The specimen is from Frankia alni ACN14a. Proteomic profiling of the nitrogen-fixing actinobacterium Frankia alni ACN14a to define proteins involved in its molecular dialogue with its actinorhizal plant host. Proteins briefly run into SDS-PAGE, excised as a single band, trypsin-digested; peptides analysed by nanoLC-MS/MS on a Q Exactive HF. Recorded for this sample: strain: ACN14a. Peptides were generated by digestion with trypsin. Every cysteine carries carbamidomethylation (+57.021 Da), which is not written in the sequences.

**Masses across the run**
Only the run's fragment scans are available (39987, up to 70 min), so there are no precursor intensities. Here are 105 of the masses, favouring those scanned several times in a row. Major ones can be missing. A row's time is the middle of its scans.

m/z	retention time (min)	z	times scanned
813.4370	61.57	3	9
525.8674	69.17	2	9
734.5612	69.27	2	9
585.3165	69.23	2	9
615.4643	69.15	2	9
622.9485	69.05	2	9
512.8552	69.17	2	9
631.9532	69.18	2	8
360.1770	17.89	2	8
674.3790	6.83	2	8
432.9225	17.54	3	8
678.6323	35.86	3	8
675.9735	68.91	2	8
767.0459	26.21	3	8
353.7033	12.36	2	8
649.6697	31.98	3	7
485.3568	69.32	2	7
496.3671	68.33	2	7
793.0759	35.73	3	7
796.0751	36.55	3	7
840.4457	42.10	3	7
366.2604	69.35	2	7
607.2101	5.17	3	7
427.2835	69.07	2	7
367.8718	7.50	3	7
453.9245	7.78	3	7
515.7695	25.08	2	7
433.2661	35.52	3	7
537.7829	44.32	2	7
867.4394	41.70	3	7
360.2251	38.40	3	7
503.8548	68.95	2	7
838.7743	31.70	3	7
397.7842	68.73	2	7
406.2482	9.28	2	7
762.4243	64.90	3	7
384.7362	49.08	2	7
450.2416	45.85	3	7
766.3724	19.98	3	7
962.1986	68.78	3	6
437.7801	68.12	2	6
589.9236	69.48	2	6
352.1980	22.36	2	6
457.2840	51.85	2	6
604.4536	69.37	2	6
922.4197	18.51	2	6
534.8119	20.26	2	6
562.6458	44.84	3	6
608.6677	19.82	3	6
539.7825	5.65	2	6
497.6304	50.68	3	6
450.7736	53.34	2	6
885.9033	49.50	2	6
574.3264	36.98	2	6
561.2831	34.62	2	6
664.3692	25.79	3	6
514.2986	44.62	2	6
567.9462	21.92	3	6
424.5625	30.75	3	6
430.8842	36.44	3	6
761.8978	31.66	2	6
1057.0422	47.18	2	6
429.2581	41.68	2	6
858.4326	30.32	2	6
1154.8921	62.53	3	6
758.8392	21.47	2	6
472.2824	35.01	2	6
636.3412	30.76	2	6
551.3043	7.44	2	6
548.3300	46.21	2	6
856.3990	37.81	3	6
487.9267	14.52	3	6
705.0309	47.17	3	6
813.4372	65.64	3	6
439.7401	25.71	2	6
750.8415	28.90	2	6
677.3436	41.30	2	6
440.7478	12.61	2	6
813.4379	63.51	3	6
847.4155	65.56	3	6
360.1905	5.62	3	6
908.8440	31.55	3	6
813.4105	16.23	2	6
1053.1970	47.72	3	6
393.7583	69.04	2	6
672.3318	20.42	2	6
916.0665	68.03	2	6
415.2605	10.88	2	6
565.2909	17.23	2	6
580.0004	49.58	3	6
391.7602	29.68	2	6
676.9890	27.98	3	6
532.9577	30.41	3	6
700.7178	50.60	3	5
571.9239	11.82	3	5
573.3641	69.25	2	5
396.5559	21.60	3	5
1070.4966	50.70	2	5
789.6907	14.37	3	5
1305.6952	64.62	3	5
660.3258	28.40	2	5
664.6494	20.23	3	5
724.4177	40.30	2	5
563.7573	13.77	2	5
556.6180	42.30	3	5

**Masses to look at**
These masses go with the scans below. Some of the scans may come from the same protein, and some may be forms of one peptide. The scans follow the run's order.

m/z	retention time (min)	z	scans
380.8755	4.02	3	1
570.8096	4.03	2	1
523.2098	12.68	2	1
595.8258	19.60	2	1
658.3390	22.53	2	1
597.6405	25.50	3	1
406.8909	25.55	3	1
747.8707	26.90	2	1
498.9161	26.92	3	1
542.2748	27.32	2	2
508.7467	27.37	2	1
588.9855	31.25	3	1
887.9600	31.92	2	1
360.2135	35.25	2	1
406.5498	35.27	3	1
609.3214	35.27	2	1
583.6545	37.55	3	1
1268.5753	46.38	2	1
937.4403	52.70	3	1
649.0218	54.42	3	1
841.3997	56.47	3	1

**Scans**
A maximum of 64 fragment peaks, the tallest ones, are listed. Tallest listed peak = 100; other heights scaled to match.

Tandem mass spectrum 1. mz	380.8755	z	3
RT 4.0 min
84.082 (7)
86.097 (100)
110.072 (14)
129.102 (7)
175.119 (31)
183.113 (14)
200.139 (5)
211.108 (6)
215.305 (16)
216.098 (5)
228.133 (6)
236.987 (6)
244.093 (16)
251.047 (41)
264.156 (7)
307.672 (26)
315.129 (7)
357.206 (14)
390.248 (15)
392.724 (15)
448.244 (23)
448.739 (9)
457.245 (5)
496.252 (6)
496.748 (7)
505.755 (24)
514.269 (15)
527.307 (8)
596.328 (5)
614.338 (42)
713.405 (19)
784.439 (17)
Leading candidate: LNEAVSHSKR
Assignment confidence: 0.99
Alternatives: nothing close
Source protein: TIR domain-containing protein (FRAAL0801, Q0RSJ2)
Assigned peaks: y1 at 175.119; y3 at 390.248; y4 at 527.307; y4^2 at 264.156; y5 at 614.338; y5^2 at 307.672; y6 at 713.405; y6^2 at 357.206; y7 at 784.439; y7^2 at 392.724; y8^2 at 457.245; y9^2 at 514.269; b2 at 228.133; y5-H2O at 596.328; y8-H2O^2 at 448.244; y8-NH3^2 at 448.739; y9-NH3^2 at 505.755; b2-NH3 at 211.108; a2 at 200.139; internal-NE-CO at 216.098; internal-NE at 244.093; internal-NEA at 315.129; imm(K-NH3) at 84.082; imm(L/I) at 86.097; imm(H) at 110.072

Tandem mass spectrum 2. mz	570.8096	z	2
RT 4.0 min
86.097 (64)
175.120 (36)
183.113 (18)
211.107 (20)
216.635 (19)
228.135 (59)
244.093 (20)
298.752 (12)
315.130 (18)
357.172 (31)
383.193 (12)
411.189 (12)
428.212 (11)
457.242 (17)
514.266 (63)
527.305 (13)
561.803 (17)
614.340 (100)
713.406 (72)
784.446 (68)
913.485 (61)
Same neutral mass as scan 1, in a different charge state and at about the same time. Shared peaks include scan 1's b2, y1, y4, y5, y6, y7, y8^2 and y9^2.
Leading candidate: LNEAVSHSKR
Assignment confidence: 0.99
Alternatives: nothing close
Source protein: TIR domain-containing protein (FRAAL0801, Q0RSJ2)
Assigned peaks: y1 at 175.120; y4 at 527.305; y5 at 614.340; y6 at 713.406; y7 at 784.446; y8 at 913.485; y8^2 at 457.242; y9^2 at 514.266; b2 at 228.135; b3 at 357.172; b4 at 428.212; b2-NH3 at 211.107; b4-NH3 at 411.189; precursor-H2O^2 at 561.803; internal-NE at 244.093; internal-NEA at 315.130; imm(L/I) at 86.097

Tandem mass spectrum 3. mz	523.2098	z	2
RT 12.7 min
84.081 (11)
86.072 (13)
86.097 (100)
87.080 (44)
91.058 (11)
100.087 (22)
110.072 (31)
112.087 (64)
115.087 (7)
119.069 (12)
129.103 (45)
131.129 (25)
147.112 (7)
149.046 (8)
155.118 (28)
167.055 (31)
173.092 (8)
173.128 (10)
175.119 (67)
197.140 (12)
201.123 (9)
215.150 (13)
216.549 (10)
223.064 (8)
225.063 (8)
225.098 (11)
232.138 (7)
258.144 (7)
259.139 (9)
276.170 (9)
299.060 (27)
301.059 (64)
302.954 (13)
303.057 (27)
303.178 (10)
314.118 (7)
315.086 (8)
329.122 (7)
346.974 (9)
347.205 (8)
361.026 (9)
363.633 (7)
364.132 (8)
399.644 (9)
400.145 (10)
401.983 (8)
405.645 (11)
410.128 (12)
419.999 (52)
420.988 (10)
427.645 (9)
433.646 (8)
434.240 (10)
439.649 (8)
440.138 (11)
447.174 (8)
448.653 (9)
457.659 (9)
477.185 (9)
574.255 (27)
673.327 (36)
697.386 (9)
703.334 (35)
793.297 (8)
Leading candidate: unidentified

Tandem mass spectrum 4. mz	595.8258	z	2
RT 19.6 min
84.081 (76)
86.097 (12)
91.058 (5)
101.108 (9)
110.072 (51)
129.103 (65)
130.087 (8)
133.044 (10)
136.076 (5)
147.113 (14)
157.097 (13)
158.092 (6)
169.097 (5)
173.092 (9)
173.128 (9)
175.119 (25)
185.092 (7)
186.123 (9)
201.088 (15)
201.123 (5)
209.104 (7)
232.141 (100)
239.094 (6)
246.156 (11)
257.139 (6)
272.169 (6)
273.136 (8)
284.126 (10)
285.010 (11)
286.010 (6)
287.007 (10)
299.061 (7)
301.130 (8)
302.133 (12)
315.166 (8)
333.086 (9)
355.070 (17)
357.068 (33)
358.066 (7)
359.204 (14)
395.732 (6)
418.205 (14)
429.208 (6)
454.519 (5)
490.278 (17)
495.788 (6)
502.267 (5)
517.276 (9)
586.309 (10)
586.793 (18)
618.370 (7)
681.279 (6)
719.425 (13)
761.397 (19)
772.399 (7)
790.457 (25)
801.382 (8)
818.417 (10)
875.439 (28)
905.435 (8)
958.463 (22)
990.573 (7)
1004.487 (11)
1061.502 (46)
Leading candidate: AETVATKPAFR
Assignment confidence: 0.90
Alternatives: nothing close
Source protein: Abasic site processing protein (FRAAL1992, Q0RP92)
Assigned peaks: y1 at 175.119; y4 at 490.278; y5 at 618.370; y6 at 719.425; y7 at 790.457; y7^2 at 395.732; y9 at 990.573; y9^2 at 495.788; b2 at 201.088; b3 at 302.133; y1-NH3 at 158.092; b3-H2O at 284.126; a2 at 173.092; imm(K-NH3) at 84.081; imm(K) at 101.108
Likely interfering peptide: KGEGGPFVADGR (2+, m/z 595.30): b2 at 186.123; y2 at 232.141; b3 at 315.166; y4 at 418.205; b5 at 429.208; y5 at 517.276; y7 at 761.397; b8 at 772.399; y8 at 818.417; y9 at 875.439; b10 at 958.463; y10 at 1004.487; y11 at 1061.502

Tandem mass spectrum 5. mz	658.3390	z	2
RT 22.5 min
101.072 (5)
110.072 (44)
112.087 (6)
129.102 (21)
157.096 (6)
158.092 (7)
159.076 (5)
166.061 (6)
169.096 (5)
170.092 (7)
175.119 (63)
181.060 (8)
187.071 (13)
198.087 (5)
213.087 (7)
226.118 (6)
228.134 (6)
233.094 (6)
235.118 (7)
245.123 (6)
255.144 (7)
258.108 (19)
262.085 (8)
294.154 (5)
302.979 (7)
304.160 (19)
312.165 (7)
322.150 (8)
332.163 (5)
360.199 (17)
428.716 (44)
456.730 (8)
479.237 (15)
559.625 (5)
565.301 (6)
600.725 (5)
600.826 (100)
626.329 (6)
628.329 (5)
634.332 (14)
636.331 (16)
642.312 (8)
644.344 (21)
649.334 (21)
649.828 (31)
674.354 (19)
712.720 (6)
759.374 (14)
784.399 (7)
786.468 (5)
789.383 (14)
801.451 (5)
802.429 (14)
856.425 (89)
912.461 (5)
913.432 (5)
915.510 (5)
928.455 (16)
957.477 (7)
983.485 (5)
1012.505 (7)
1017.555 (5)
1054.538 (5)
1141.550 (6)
Leading candidate: DAALRDAAQAASR
Assignment confidence: 0.99
Alternatives: nothing close
Source protein: TIR domain-containing protein (FRAAL0801, Q0RSJ2)
Assigned peaks: y1 at 175.119; y7 at 674.354; y8 at 789.383; y11^2 at 565.301; y12^2 at 600.826; b2 at 187.071; b3 at 258.108; b6 at 642.312; b8 at 784.399; b9 at 912.461; b9^2 at 456.730; b10 at 983.485; b11 at 1054.538; b12 at 1141.550; y1-NH3 at 158.092; y2-NH3 at 245.123; y9-NH3 at 928.455; a2 at 159.076; precursor-H2O^2 at 649.334; precursor-NH3^2 at 649.828; imm(Q) at 101.072; imm(R-NH3) at 112.087

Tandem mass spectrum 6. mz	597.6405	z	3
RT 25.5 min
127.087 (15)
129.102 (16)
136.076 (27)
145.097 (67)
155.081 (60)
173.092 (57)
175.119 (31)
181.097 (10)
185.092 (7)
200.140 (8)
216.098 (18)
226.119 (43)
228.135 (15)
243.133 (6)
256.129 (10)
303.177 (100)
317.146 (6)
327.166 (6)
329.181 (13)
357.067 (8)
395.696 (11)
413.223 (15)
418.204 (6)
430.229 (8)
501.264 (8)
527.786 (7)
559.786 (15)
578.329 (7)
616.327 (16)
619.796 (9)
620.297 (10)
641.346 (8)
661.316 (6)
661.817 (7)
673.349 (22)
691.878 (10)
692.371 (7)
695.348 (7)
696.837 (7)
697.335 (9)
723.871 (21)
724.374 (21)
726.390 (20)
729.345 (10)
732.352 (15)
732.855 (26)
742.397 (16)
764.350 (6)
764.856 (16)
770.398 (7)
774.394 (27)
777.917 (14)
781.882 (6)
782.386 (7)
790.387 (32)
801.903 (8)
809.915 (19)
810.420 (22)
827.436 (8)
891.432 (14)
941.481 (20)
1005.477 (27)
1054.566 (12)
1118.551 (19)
Leading candidate: ATATTNLLNTPM(ox)KDQR
Assignment confidence: 0.99
Alternatives: nothing close
Source protein: Uncharacterized protein (FRAAL0514, Q0RTB2)
Assigned peaks: y1 at 175.119; y2 at 303.177; y3 at 418.204; y6 at 790.387; y6^2 at 395.696; y7 at 891.432; y8 at 1005.477; y9 at 1118.551; y9^2 at 559.786; y10^2 at 616.327; y12^2 at 723.871; y13^2 at 774.394; y14^2 at 809.915; b2 at 173.092; b7 at 673.349; y6-CH4SO at 726.390; y7-CH4SO at 827.436; y8-CH4SO at 941.481; y9-CH4SO at 1054.566; y9-CH4SO^2 at 527.786; y13-CH4SO^2 at 742.397; y14-CH4SO^2 at 777.917; b2-H2O at 155.081; b3-H2O at 226.119; b4-H2O at 327.166; a2 at 145.097; internal-NL-CO at 200.140; internal-TN at 216.098; internal-NL at 228.135; internal-TTN at 317.146; internal-TNL at 329.181; internal-TTNL at 430.229; y12^2+i at 724.374; y14^2+i at 810.420

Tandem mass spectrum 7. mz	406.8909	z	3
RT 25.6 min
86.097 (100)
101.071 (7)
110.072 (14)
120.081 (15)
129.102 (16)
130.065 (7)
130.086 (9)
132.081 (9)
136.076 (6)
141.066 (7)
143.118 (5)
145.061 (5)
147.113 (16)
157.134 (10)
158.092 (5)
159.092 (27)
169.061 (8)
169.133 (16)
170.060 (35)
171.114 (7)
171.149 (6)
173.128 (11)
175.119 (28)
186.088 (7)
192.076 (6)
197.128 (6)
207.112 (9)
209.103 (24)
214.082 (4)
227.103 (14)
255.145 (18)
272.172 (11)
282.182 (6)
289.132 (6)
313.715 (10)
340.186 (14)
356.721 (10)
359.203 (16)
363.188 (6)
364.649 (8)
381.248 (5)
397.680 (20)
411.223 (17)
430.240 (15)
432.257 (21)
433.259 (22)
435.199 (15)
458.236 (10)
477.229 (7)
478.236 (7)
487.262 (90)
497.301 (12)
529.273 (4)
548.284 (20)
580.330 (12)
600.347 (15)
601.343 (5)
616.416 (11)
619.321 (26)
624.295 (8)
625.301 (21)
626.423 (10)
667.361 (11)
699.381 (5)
Leading candidate: AHPEIALGASPR
Assignment confidence: 0.99
Alternatives: nothing close
Source protein: MoxR-type regulatory protein (FRAAL2186, Q0RNQ1)
Assigned peaks: y1 at 175.119; y2 at 272.172; y3 at 359.203; y4 at 430.240; y5 at 487.262; y6 at 600.347; b2 at 209.103; b4 at 435.199; b5 at 548.284; b6 at 619.321; y1-NH3 at 158.092; y2-NH3 at 255.145; y4-NH3^2 at 207.112; internal-LG-CO at 143.118; internal-LG at 171.114; internal-PE at 227.103; internal-PEI at 340.186; internal-PEIA at 411.223; imm(L/I) at 86.097; imm(H) at 110.072

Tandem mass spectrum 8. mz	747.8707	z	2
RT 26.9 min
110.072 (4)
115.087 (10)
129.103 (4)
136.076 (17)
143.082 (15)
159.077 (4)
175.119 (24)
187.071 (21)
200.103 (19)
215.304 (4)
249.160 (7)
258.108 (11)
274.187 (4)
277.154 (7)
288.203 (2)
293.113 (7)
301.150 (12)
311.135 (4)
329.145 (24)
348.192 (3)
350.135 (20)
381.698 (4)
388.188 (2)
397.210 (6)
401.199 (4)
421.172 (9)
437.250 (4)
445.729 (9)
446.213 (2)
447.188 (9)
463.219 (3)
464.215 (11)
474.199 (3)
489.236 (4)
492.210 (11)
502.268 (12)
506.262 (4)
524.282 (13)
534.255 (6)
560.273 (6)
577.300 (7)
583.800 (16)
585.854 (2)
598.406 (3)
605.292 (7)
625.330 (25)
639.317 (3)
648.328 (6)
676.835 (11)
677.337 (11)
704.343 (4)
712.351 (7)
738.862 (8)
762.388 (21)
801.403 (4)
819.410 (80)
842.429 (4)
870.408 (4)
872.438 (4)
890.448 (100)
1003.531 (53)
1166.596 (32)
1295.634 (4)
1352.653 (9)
Leading candidate: AAGEYLAGHTSYVR
Assignment confidence: 0.99
Alternatives: nothing close
Source protein: Aldehyde dehydrogenase (FRAAL6022, Q0RD28)
Assigned peaks: y1 at 175.119; y2 at 274.187; y3 at 437.250; y4 at 524.282; y5 at 625.330; y6 at 762.388; y7 at 819.410; y8 at 890.448; y8^2 at 445.729; y9 at 1003.531; y9^2 at 502.268; y10 at 1166.596; y10^2 at 583.800; y11 at 1295.634; y11^2 at 648.328; y12 at 1352.653; y12^2 at 676.835; y13^2 at 712.351; b2 at 143.082; b3 at 200.103; b4 at 329.145; b5 at 492.210; b6 at 605.292; b9 at 870.408; y7-H2O at 801.403; y8-H2O at 872.438; y11-H2O^2 at 639.317; b4-H2O at 311.135; b5-H2O at 474.199; a2 at 115.087; a4 at 301.150; a5 at 464.215; a6 at 577.300; precursor-H2O^2 at 738.862; internal-GE-CO at 159.077; internal-GE at 187.071; internal-YL-CO at 249.160; internal-AGE at 258.108; internal-YL at 277.154; internal-EY at 293.113; internal-YLA at 348.192; internal-GEY at 350.135; internal-AGEY at 421.172; internal-GEYL at 463.219; imm(H) at 110.072; imm(Y) at 136.076; y12^2+i at 677.337

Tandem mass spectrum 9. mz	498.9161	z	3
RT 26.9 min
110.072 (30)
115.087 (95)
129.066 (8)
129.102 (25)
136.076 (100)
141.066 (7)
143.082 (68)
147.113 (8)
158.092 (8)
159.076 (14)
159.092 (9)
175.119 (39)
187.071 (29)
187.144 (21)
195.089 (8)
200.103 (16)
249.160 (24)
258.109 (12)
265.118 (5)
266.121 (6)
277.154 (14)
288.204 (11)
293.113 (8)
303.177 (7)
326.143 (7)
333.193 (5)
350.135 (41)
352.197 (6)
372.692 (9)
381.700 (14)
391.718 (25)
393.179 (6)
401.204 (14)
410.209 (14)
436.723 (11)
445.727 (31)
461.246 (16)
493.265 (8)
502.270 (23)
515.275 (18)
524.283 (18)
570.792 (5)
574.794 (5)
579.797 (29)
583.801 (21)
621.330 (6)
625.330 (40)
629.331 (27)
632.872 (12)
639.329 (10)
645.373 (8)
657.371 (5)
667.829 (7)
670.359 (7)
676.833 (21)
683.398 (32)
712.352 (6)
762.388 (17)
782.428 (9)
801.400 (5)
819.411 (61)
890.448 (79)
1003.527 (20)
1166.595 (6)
Same neutral mass as scan 8, in a different charge state and at about the same time. Recurring here: scan 8's y8, y8^2, y9, y9^2, y10, y10^2, y12^2 and y13^2.
Leading candidate: AAGEYLAGHTSYVR
Assignment confidence: 0.99
Alternatives: nothing close
Source protein: Aldehyde dehydrogenase (FRAAL6022, Q0RD28)
Assigned peaks: y1 at 175.119; y4 at 524.283; y5 at 625.330; y6 at 762.388; y6^2 at 381.700; y7 at 819.411; y7^2 at 410.209; y8 at 890.448; y8^2 at 445.727; y9 at 1003.527; y9^2 at 502.270; y10 at 1166.595; y10^2 at 583.801; y12^2 at 676.833; y13^2 at 712.352; b2 at 143.082; b3 at 200.103; y1-NH3 at 158.092; y6-H2O^2 at 372.692; y7-H2O at 801.400; y7-H2O^2 at 401.204; y8-H2O^2 at 436.723; y9-H2O^2 at 493.265; y10-H2O^2 at 574.794; y12-H2O^2 at 667.829; a2 at 115.087; internal-AG at 129.066; internal-GE-CO at 159.076; internal-GE at 187.071; internal-GH at 195.089; internal-YL-CO at 249.160; internal-AGE at 258.109; internal-EY-CO at 265.118; internal-YL at 277.154; internal-EY at 293.113; internal-HTS at 326.143; internal-GEY at 350.135; imm(H) at 110.072; imm(Y) at 136.076

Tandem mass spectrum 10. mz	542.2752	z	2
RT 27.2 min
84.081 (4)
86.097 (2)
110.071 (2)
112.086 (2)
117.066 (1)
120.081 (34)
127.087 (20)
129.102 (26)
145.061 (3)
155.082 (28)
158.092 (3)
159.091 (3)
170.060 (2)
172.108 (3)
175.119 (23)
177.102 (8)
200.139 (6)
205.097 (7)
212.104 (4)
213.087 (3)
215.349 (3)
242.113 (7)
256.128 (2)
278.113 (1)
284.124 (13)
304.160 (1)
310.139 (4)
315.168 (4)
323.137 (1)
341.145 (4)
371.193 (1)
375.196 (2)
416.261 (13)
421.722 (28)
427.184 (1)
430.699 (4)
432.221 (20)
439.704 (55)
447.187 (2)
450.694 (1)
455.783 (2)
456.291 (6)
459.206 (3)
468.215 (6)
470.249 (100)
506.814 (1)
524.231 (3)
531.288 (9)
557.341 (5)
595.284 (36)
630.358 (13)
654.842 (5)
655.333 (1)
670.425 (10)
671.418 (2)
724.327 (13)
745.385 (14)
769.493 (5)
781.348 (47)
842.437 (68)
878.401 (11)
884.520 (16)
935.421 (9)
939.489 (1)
Leading candidate: SGPPDVDAAVR
Assignment confidence: 0.99
Alternatives: nothing close
Source protein: Aldehyde dehydrogenase (FRAAL6022, Q0RD28)
Assigned peaks: y1 at 175.119; y4 at 416.261; y5 at 531.288; y6 at 630.358; y7 at 745.385; y8 at 842.437; y8^2 at 421.722; y9 at 939.489; y9^2 at 470.249; b2 at 145.061; b3 at 242.113; y1-NH3 at 158.092; a2 at 117.066; internal-PPD at 310.139; internal-PDVD at 427.184; internal-PPDVD at 524.231; imm(R-NH3) at 112.086
Likely interfering peptide: FGPGEYGAER (2+, m/z 541.75): b2 at 205.097; y2 at 304.160; y3 at 375.196; y4 at 432.221; y5 at 595.284; y6 at 724.327; y7 at 781.348; y8 at 878.401; y9 at 935.421

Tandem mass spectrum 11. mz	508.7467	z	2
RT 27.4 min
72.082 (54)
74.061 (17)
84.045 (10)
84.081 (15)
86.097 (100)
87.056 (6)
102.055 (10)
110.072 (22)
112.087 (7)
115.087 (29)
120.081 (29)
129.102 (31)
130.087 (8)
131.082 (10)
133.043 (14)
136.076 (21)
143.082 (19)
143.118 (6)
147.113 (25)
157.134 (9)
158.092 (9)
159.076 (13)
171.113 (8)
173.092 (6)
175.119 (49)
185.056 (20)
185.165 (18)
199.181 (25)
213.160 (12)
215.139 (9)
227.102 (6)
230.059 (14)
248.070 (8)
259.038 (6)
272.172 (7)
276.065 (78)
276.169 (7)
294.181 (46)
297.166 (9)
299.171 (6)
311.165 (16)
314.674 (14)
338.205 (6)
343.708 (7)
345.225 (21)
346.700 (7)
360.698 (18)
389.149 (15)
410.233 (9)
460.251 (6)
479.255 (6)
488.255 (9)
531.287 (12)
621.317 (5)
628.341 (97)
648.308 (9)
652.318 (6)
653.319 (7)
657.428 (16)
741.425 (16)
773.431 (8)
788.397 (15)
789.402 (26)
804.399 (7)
Leading candidate: CDLPADAVR
Assignment confidence: 0.99
Alternatives: nothing close
Source protein: TIR domain-containing protein (FRAAL0801, Q0RSJ2)
Assigned peaks: y1 at 175.119; y3 at 345.225; y4 at 460.251; y5 at 531.287; y6 at 628.341; y6^2 at 314.674; y7 at 741.425; b2 at 276.065; b3 at 389.149; y1-NH3 at 158.092; a1 at 133.043; a2 at 248.070; internal-AV-CO at 143.118; internal-AV at 171.113; imm(V) at 72.082; imm(L/I) at 86.097; imm(R-NH3) at 112.087

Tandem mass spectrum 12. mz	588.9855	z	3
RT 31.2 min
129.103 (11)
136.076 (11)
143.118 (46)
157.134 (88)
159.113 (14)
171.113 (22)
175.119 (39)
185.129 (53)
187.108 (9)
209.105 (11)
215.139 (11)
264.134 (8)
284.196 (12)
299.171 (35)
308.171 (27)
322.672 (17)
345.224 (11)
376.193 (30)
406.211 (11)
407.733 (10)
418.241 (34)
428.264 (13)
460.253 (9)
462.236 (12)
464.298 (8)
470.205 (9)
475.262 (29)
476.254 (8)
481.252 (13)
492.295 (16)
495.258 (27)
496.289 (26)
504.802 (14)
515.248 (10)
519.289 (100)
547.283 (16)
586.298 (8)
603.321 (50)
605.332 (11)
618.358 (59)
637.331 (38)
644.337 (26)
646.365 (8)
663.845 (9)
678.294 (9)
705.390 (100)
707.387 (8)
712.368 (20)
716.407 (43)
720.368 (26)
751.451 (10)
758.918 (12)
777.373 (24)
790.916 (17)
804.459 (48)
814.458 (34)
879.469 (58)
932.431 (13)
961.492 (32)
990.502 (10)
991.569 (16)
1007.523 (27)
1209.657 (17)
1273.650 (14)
Leading candidate: ALVAHPGPAM(ox)VSVTGSVR
Assignment confidence: 0.99
Alternatives: nothing close
Source protein: Aldehyde dehydrogenase (FRAAL6022, Q0RD28)
Assigned peaks: y1 at 175.119; y4 at 418.241; y5 at 519.289; y6 at 618.358; y7 at 705.390; y8 at 804.459; y9^2 at 476.254; y13 at 1273.650; y13^2 at 637.331; y16^2 at 790.916; b2 at 185.129; b3 at 284.196; b5 at 492.295; b7 at 646.365; b9 at 814.458; b9^2 at 407.733; b10 at 961.492; b10^2 at 481.252; y13-CH4SO at 1209.657; y13-CH4SO^2 at 605.332; y16-CH4SO^2 at 758.918; a2 at 157.134; a5 at 464.298; internal-VA-CO at 143.118; internal-VS-CO at 159.113; internal-VA at 171.113; internal-VS at 187.108; internal-AH at 209.105; internal-VAH at 308.171; internal-PGPAM(ox) at 470.205

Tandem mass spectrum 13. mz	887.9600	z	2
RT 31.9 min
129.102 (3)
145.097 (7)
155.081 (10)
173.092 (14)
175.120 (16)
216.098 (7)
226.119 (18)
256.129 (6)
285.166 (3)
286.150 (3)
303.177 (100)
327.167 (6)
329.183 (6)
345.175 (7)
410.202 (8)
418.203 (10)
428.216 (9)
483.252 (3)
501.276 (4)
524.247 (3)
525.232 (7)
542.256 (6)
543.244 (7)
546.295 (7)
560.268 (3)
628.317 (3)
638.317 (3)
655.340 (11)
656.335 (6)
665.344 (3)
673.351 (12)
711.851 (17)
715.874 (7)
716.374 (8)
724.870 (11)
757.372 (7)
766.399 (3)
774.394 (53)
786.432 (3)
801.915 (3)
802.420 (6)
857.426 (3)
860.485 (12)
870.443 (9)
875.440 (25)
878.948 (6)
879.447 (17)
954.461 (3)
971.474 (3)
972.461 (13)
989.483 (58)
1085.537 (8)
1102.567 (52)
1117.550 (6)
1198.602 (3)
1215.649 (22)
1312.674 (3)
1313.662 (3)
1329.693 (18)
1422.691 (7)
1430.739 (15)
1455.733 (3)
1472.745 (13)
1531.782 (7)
Against scan 6, this peptide measures about 15.99 Da lighter. The peaks in common include scan 6's b2, b7, y1, y2 and y3. Shifted by that mass, divided by the ion's charge: that scan's y6 to 774.394, y7 to 875.440, y8 to 989.483, y9 to 1102.567, y12^2 to 715.874.
Leading candidate: ATATTNLLNTPMKDQR
Assignment confidence: 0.99
Alternatives: nothing close
Source protein: Uncharacterized protein (FRAAL0514, Q0RTB2)
Assigned peaks: y1 at 175.120; y2 at 303.177; y3 at 418.203; y4 at 546.295; y6 at 774.394; y7 at 875.440; y8 at 989.483; y9 at 1102.567; y10 at 1215.649; y11 at 1329.693; y11^2 at 665.344; y12 at 1430.739; y12^2 at 715.874; y13 at 1531.782; y13^2 at 766.399; y14^2 at 801.915; b2 at 173.092; b4 at 345.175; b6 at 560.268; b7 at 673.351; b8 at 786.432; b14 at 1472.745; y2-H2O at 285.166; y2-NH3 at 286.150; y6-NH3 at 757.372; y7-H2O at 857.426; y8-H2O at 971.474; y8-NH3 at 972.461; y9-NH3 at 1085.537; y11-NH3 at 1312.674; b2-H2O at 155.081; b3-H2O at 226.119; b4-H2O at 327.167; b5-H2O at 428.216; b6-H2O at 542.256; b6-NH3 at 543.244; b7-H2O at 655.340; a2 at 145.097; precursor-H2O^2 at 878.948; precursor-NH3^2 at 879.447; internal-TN at 216.098; internal-TNL at 329.183; y12^2+i at 716.374; y14^2+i at 802.420

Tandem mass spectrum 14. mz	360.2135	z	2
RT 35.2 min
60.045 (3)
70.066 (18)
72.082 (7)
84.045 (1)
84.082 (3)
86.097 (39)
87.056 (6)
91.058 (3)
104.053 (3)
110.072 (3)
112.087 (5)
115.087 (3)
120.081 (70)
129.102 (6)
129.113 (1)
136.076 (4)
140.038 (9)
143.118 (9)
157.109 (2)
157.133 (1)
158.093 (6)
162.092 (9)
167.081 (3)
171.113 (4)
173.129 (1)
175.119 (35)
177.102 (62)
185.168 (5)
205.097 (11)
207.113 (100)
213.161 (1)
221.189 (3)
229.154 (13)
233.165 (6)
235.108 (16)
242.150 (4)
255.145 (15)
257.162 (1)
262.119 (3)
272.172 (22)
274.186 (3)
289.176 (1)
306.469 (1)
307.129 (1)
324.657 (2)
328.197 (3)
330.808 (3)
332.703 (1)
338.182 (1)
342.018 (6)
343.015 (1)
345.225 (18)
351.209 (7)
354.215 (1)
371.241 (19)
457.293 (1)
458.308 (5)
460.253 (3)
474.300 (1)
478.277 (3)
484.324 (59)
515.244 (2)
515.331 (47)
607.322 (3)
Leading candidate: GFGIAVR
Assignment confidence: 0.99
Alternatives: nothing close
Source protein: Tellurium resistance protein terE (FRAAL1745, Q0RPY1)
Assigned peaks: y1 at 175.119; y2 at 274.186; y3 at 345.225; y4 at 458.308; y5 at 515.331; b2 at 205.097; b3 at 262.119; y1-H2O at 157.109; y1-NH3 at 158.093; y2-NH3 at 257.162; y3-NH3 at 328.197; a2 at 177.102; precursor-H2O^2 at 351.209; internal-GI-CO at 143.118; internal-GI at 171.113; internal-GIA at 242.150; imm(V) at 72.082; imm(L/I) at 86.097; imm(R-NH3) at 112.087; imm(F) at 120.081; imm(R) at 129.113

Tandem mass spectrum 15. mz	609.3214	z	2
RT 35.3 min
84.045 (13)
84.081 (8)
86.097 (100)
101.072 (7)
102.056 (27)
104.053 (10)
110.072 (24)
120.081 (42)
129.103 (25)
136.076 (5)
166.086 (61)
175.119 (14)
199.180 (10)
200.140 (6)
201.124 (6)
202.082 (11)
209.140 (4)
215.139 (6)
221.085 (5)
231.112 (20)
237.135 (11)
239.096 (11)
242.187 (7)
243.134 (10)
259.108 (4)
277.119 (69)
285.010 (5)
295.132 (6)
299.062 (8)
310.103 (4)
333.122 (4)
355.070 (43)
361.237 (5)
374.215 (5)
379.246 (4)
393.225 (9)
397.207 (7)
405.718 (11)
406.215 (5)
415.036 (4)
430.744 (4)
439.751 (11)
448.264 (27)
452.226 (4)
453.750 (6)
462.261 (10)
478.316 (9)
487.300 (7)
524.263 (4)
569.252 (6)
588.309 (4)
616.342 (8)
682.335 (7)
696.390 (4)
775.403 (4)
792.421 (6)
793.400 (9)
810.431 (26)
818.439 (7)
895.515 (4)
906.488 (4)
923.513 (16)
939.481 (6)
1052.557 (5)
Leading candidate: IKHVMSNIEF
Assignment confidence: 0.99
Alternatives: nothing close
Source protein: Aldehyde dehydrogenase (FRAAL6022, Q0RD28)
Assigned peaks: y1 at 166.086; y2 at 295.132; b2 at 242.187; b3 at 379.246; b4 at 478.316; b6 at 696.390; b7 at 810.431; b7^2 at 405.718; b8 at 923.513; b8^2 at 462.261; b9 at 1052.557; y2-H2O at 277.119; b3-H2O at 361.237; b7-H2O at 792.421; b7-NH3 at 793.400; b7-NH3^2 at 397.207; b8-NH3 at 906.488; b8-NH3^2 at 453.750; a8 at 895.515; internal-SN at 202.082; internal-HV-CO at 209.140; internal-IE-CO at 215.139; internal-HV at 237.135; internal-IE at 243.134; internal-MSN at 333.122; imm(E-H2O) at 84.045; imm(K-NH3) at 84.081; imm(L/I) at 86.097; imm(E) at 102.056; imm(M) at 104.053; imm(H) at 110.072; imm(F) at 120.081

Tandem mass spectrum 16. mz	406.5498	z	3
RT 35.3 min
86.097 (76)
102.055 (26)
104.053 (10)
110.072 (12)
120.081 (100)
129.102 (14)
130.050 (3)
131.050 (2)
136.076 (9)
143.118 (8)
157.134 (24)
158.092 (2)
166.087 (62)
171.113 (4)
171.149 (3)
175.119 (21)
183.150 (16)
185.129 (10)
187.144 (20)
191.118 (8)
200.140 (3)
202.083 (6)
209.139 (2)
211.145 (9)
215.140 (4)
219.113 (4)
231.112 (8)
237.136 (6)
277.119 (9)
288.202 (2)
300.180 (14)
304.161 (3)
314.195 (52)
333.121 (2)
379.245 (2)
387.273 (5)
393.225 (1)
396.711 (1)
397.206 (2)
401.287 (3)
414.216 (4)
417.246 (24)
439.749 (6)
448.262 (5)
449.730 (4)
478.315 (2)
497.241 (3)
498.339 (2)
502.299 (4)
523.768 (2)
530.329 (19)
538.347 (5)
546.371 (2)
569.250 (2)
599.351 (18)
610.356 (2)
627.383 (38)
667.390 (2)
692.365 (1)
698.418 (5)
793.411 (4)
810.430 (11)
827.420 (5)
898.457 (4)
The same neutral mass as scan 15, in a different charge state and at about the same time. Shared peaks include scan 15's b3, b4, b7 and y1.
Leading candidate: IKHVMSNIEF
Assignment confidence: 0.90
Alternatives: nothing close
Source protein: Aldehyde dehydrogenase (FRAAL6022, Q0RD28)
Assigned peaks: y1 at 166.087; b3 at 379.245; b4 at 478.315; b7 at 810.430; y2-H2O at 277.119; b7-NH3 at 793.411; b7-H2O^2 at 396.711; b7-NH3^2 at 397.206; internal-MSN at 333.121; imm(L/I) at 86.097; imm(E) at 102.055; imm(M) at 104.053; imm(H) at 110.072; imm(F) at 120.081

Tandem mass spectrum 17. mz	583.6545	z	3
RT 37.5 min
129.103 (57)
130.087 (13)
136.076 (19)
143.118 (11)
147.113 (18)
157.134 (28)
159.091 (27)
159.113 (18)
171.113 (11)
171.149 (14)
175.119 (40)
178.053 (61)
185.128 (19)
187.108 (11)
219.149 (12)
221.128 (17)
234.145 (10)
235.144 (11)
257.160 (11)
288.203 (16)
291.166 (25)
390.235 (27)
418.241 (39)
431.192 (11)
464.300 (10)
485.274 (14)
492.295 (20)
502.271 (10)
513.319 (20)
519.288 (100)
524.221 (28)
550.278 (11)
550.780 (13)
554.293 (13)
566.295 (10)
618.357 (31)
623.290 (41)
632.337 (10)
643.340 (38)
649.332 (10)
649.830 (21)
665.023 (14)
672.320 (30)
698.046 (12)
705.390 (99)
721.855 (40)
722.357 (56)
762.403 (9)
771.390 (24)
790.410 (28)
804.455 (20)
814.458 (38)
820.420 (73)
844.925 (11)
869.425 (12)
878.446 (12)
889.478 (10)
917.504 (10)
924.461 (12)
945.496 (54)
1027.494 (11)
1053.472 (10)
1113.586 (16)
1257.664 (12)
Relative to scan 12, the neutral mass is about 15.99 Da lighter. Shared peaks include that scan's b5, b9, y1, y4, y5, y6, y7 and y8. Shifted by that mass: that scan's b10 to 945.496, y13 to 1257.664.
Leading candidate: ALVAHPGPAMVSVTGSVR
Assignment confidence: 0.99
Alternatives: nothing close
Source protein: Aldehyde dehydrogenase (FRAAL6022, Q0RD28)
Assigned peaks: y1 at 175.119; y4 at 418.241; y5 at 519.288; y6 at 618.357; y7 at 705.390; y8 at 804.455; y13 at 1257.664; b2 at 185.128; b5 at 492.295; b9 at 814.458; b10 at 945.496; y2-NH3 at 257.160; b12-H2O at 1113.586; a2 at 157.134; a5 at 464.300; a10 at 917.504

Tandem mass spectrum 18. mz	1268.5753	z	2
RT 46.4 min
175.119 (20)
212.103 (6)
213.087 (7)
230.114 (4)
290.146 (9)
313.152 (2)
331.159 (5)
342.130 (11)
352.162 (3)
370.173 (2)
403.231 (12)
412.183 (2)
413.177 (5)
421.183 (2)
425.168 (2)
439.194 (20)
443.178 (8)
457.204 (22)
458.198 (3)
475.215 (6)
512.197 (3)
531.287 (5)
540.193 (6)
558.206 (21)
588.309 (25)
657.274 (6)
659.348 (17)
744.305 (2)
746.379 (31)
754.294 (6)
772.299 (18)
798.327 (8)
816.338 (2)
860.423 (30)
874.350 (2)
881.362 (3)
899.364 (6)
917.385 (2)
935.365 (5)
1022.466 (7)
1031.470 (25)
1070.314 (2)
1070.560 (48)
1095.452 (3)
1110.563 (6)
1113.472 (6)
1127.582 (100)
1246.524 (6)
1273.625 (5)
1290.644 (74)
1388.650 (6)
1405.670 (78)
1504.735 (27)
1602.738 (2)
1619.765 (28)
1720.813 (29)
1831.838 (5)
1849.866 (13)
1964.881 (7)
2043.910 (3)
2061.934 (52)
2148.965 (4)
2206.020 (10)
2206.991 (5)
Leading candidate: GTATGSPDETDVDYGPLNSAGQLDR
Assignment confidence: 0.99
Alternatives: nothing close
Source protein: Aldehyde dehydrogenase (FRAAL6022, Q0RD28)
Assigned peaks: y1 at 175.119; y2 at 290.146; y3 at 403.231; y4 at 531.287; y5 at 588.309; y6 at 659.348; y7 at 746.379; y8 at 860.423; y10 at 1070.560; y11 at 1127.582; y12 at 1290.644; y13 at 1405.670; y14 at 1504.735; y15 at 1619.765; y16 at 1720.813; y17 at 1849.866; y18 at 1964.881; y19 at 2061.934; y19^2 at 1031.470; y20 at 2148.965; b3 at 230.114; b4 at 331.159; b6 at 475.215; b9 at 816.338; b10 at 917.385; y11-NH3 at 1110.563; y12-NH3 at 1273.625; y13-NH3 at 1388.650; y15-NH3 at 1602.738; y17-H2O at 1831.838; y19-H2O at 2043.910; y19-H2O^2 at 1022.466; b3-H2O at 212.103; b4-H2O at 313.152; b5-H2O at 370.173; b6-H2O at 457.204; b9-H2O at 798.327; b12-H2O at 1113.472; internal-PD at 213.087; internal-PDE at 342.130; internal-PDET at 443.178; internal-PDETD at 558.206; internal-PDETDV at 657.274

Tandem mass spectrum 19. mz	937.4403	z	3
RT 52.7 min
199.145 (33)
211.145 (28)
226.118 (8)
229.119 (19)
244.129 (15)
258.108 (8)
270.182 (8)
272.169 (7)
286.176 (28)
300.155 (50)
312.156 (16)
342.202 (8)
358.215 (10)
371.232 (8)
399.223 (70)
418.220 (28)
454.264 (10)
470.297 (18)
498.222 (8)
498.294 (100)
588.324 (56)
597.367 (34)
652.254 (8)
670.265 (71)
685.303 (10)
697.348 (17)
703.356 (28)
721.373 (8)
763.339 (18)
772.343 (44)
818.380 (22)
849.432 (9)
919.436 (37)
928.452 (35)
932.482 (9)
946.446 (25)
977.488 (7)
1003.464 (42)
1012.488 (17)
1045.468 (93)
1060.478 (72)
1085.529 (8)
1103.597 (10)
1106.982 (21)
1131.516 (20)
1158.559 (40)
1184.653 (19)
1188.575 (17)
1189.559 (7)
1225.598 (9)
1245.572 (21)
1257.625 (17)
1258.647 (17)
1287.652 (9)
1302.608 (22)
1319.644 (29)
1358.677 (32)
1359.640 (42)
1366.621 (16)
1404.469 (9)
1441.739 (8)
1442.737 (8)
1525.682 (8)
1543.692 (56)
Leading candidate: not identified

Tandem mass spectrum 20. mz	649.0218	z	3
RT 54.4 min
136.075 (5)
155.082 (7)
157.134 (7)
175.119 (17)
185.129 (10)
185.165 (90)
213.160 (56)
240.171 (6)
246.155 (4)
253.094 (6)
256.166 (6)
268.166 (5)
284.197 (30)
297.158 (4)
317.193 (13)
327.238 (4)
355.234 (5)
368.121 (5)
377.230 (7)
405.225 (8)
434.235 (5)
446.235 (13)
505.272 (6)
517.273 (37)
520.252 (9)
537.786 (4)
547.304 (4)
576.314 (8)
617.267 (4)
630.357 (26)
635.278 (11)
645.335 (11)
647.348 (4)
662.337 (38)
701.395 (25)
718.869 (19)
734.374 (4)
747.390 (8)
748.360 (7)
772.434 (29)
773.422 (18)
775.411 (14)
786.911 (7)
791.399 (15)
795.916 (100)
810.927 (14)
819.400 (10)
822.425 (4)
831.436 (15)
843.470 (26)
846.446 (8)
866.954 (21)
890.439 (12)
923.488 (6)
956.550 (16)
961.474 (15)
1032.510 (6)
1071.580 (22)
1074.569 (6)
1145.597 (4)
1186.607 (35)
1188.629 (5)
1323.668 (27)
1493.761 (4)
Leading candidate: VLAAPGIHDDLAAALAEAAR
Assignment confidence: 0.99
Alternatives: nothing close
Source protein: Aldehyde dehydrogenase (FRAAL6022, Q0RD28)
Assigned peaks: y1 at 175.119; y2 at 246.155; y3 at 317.193; y4 at 446.235; y5 at 517.273; y6 at 630.357; y7 at 701.395; y8 at 772.434; y9 at 843.470; y10 at 956.550; y11 at 1071.580; y12 at 1186.607; y13 at 1323.668; y13^2 at 662.337; y15 at 1493.761; y15^2 at 747.390; y16^2 at 795.916; y17^2 at 831.436; y18^2 at 866.954; y19^2 at 923.488; b2 at 213.160; b3 at 284.197; b4 at 355.234; y16-H2O^2 at 786.911; y17-H2O^2 at 822.425; a2 at 185.165; a4 at 327.238; internal-PG at 155.082; internal-LA-CO at 157.134; internal-LA at 185.129; internal-HD at 253.094; internal-LAA at 256.166; internal-PGI at 268.166; internal-AAPG at 297.158; internal-HDD at 368.121; internal-PGIH at 405.225; internal-PGIHD at 520.252; internal-PGIHDD at 635.278

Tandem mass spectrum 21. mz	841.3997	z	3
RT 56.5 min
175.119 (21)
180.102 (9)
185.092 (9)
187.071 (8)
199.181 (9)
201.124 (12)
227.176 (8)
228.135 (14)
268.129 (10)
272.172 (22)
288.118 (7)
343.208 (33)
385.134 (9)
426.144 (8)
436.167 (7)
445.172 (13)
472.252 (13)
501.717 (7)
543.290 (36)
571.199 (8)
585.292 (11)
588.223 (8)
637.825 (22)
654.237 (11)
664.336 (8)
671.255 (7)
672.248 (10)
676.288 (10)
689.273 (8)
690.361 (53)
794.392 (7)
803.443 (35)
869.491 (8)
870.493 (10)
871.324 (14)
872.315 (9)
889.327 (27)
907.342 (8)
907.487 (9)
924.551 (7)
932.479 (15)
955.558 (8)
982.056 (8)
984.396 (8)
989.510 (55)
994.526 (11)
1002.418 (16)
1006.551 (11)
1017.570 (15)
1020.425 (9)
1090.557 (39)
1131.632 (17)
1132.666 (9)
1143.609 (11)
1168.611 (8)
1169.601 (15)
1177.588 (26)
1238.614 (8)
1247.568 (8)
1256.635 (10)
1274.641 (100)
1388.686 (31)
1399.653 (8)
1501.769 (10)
Leading candidate: QSADGETMSILNPSTGELFAEAPR via the M+1 peak
Assignment confidence: 0.99
Alternatives: nothing close
Source protein: Aldehyde dehydrogenase (FRAAL6022, Q0RD28)
Assigned peaks: y1 at 175.119; y2 at 272.172; y3 at 343.208; y4 at 472.252; y5 at 543.290; y6 at 690.361; y7 at 803.443; y8 at 932.479; y9 at 989.510; y10 at 1090.557; y11 at 1177.588; y12 at 1274.641; y12^2 at 637.825; y13 at 1388.686; y14 at 1501.769; b6 at 588.223; b7 at 689.273; b9 at 907.342; b10 at 1020.425; b12 at 1247.568; y12-H2O at 1256.635; b4-NH3 at 385.134; b6-NH3 at 571.199; b7-NH3 at 672.248; b10-H2O at 1002.418; internal-PS at 185.092; internal-AD at 187.071; internal-IL-CO at 199.181; internal-SI at 201.124; internal-IL at 227.176; internal-LN at 228.135; internal-GET at 288.118; internal-PSTGEL at 585.292

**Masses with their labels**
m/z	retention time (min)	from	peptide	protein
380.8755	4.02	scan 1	LNEAVSHSKR	TIR domain-containing protein (Q0RSJ2)
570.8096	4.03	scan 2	LNEAVSHSKR	TIR domain-containing protein (Q0RSJ2)
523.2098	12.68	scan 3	unlabelled	-
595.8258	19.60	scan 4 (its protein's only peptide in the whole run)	AETVATKPAFR	Abasic site processing protein (Q0RP92) (rests on one peptide)
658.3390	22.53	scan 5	DAALRDAAQAASR	TIR domain-containing protein (Q0RSJ2)
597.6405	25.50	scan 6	ATATTNLLNTPM(ox)KDQR	Uncharacterized protein (Q0RTB2)
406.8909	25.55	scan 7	AHPEIALGASPR	MoxR-type regulatory protein (Q0RNQ1)
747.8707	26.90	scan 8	AAGEYLAGHTSYVR	Aldehyde dehydrogenase (Q0RD28)
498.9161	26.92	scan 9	AAGEYLAGHTSYVR	Aldehyde dehydrogenase (Q0RD28)
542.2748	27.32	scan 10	SGPPDVDAAVR	Aldehyde dehydrogenase (Q0RD28)
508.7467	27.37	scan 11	CDLPADAVR	TIR domain-containing protein (Q0RSJ2)
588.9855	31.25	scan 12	ALVAHPGPAM(ox)VSVTGSVR	Aldehyde dehydrogenase (Q0RD28)
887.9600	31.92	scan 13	ATATTNLLNTPMKDQR	Uncharacterized protein (Q0RTB2)
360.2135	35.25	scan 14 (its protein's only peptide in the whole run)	GFGIAVR	Tellurium resistance protein terE (Q0RPY1) (rests on one peptide)
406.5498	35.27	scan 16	IKHVMSNIEF	Aldehyde dehydrogenase (Q0RD28)
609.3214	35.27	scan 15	IKHVMSNIEF	Aldehyde dehydrogenase (Q0RD28)
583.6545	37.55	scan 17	ALVAHPGPAMVSVTGSVR	Aldehyde dehydrogenase (Q0RD28)
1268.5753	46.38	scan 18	GTATGSPDETDVDYGPLNSAGQLDR	Aldehyde dehydrogenase (Q0RD28)
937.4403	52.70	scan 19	unlabelled	-
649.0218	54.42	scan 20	VLAAPGIHDDLAAALAEAAR	Aldehyde dehydrogenase (Q0RD28)
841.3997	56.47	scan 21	QSADGETMSILNPSTGELFAEAPR via the M+1 peak	Aldehyde dehydrogenase (Q0RD28)

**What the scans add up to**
- Scans 1, 2, 5 and 11: 3 peptides of TIR domain-containing protein (FRAAL0801, Q0RSJ2). These scans cover residues 187-195, 280-292 and 447-456 of its 553 residues.
- Scans 8, 9, 10, 12, 15, 16, 17, 18, 20 and 21: 7 peptides of Aldehyde dehydrogenase (FRAAL6022, Q0RD28). These scans cover residues 15-49, 125-138, 212-229, 288-332 and 467-476 of its 476 residues.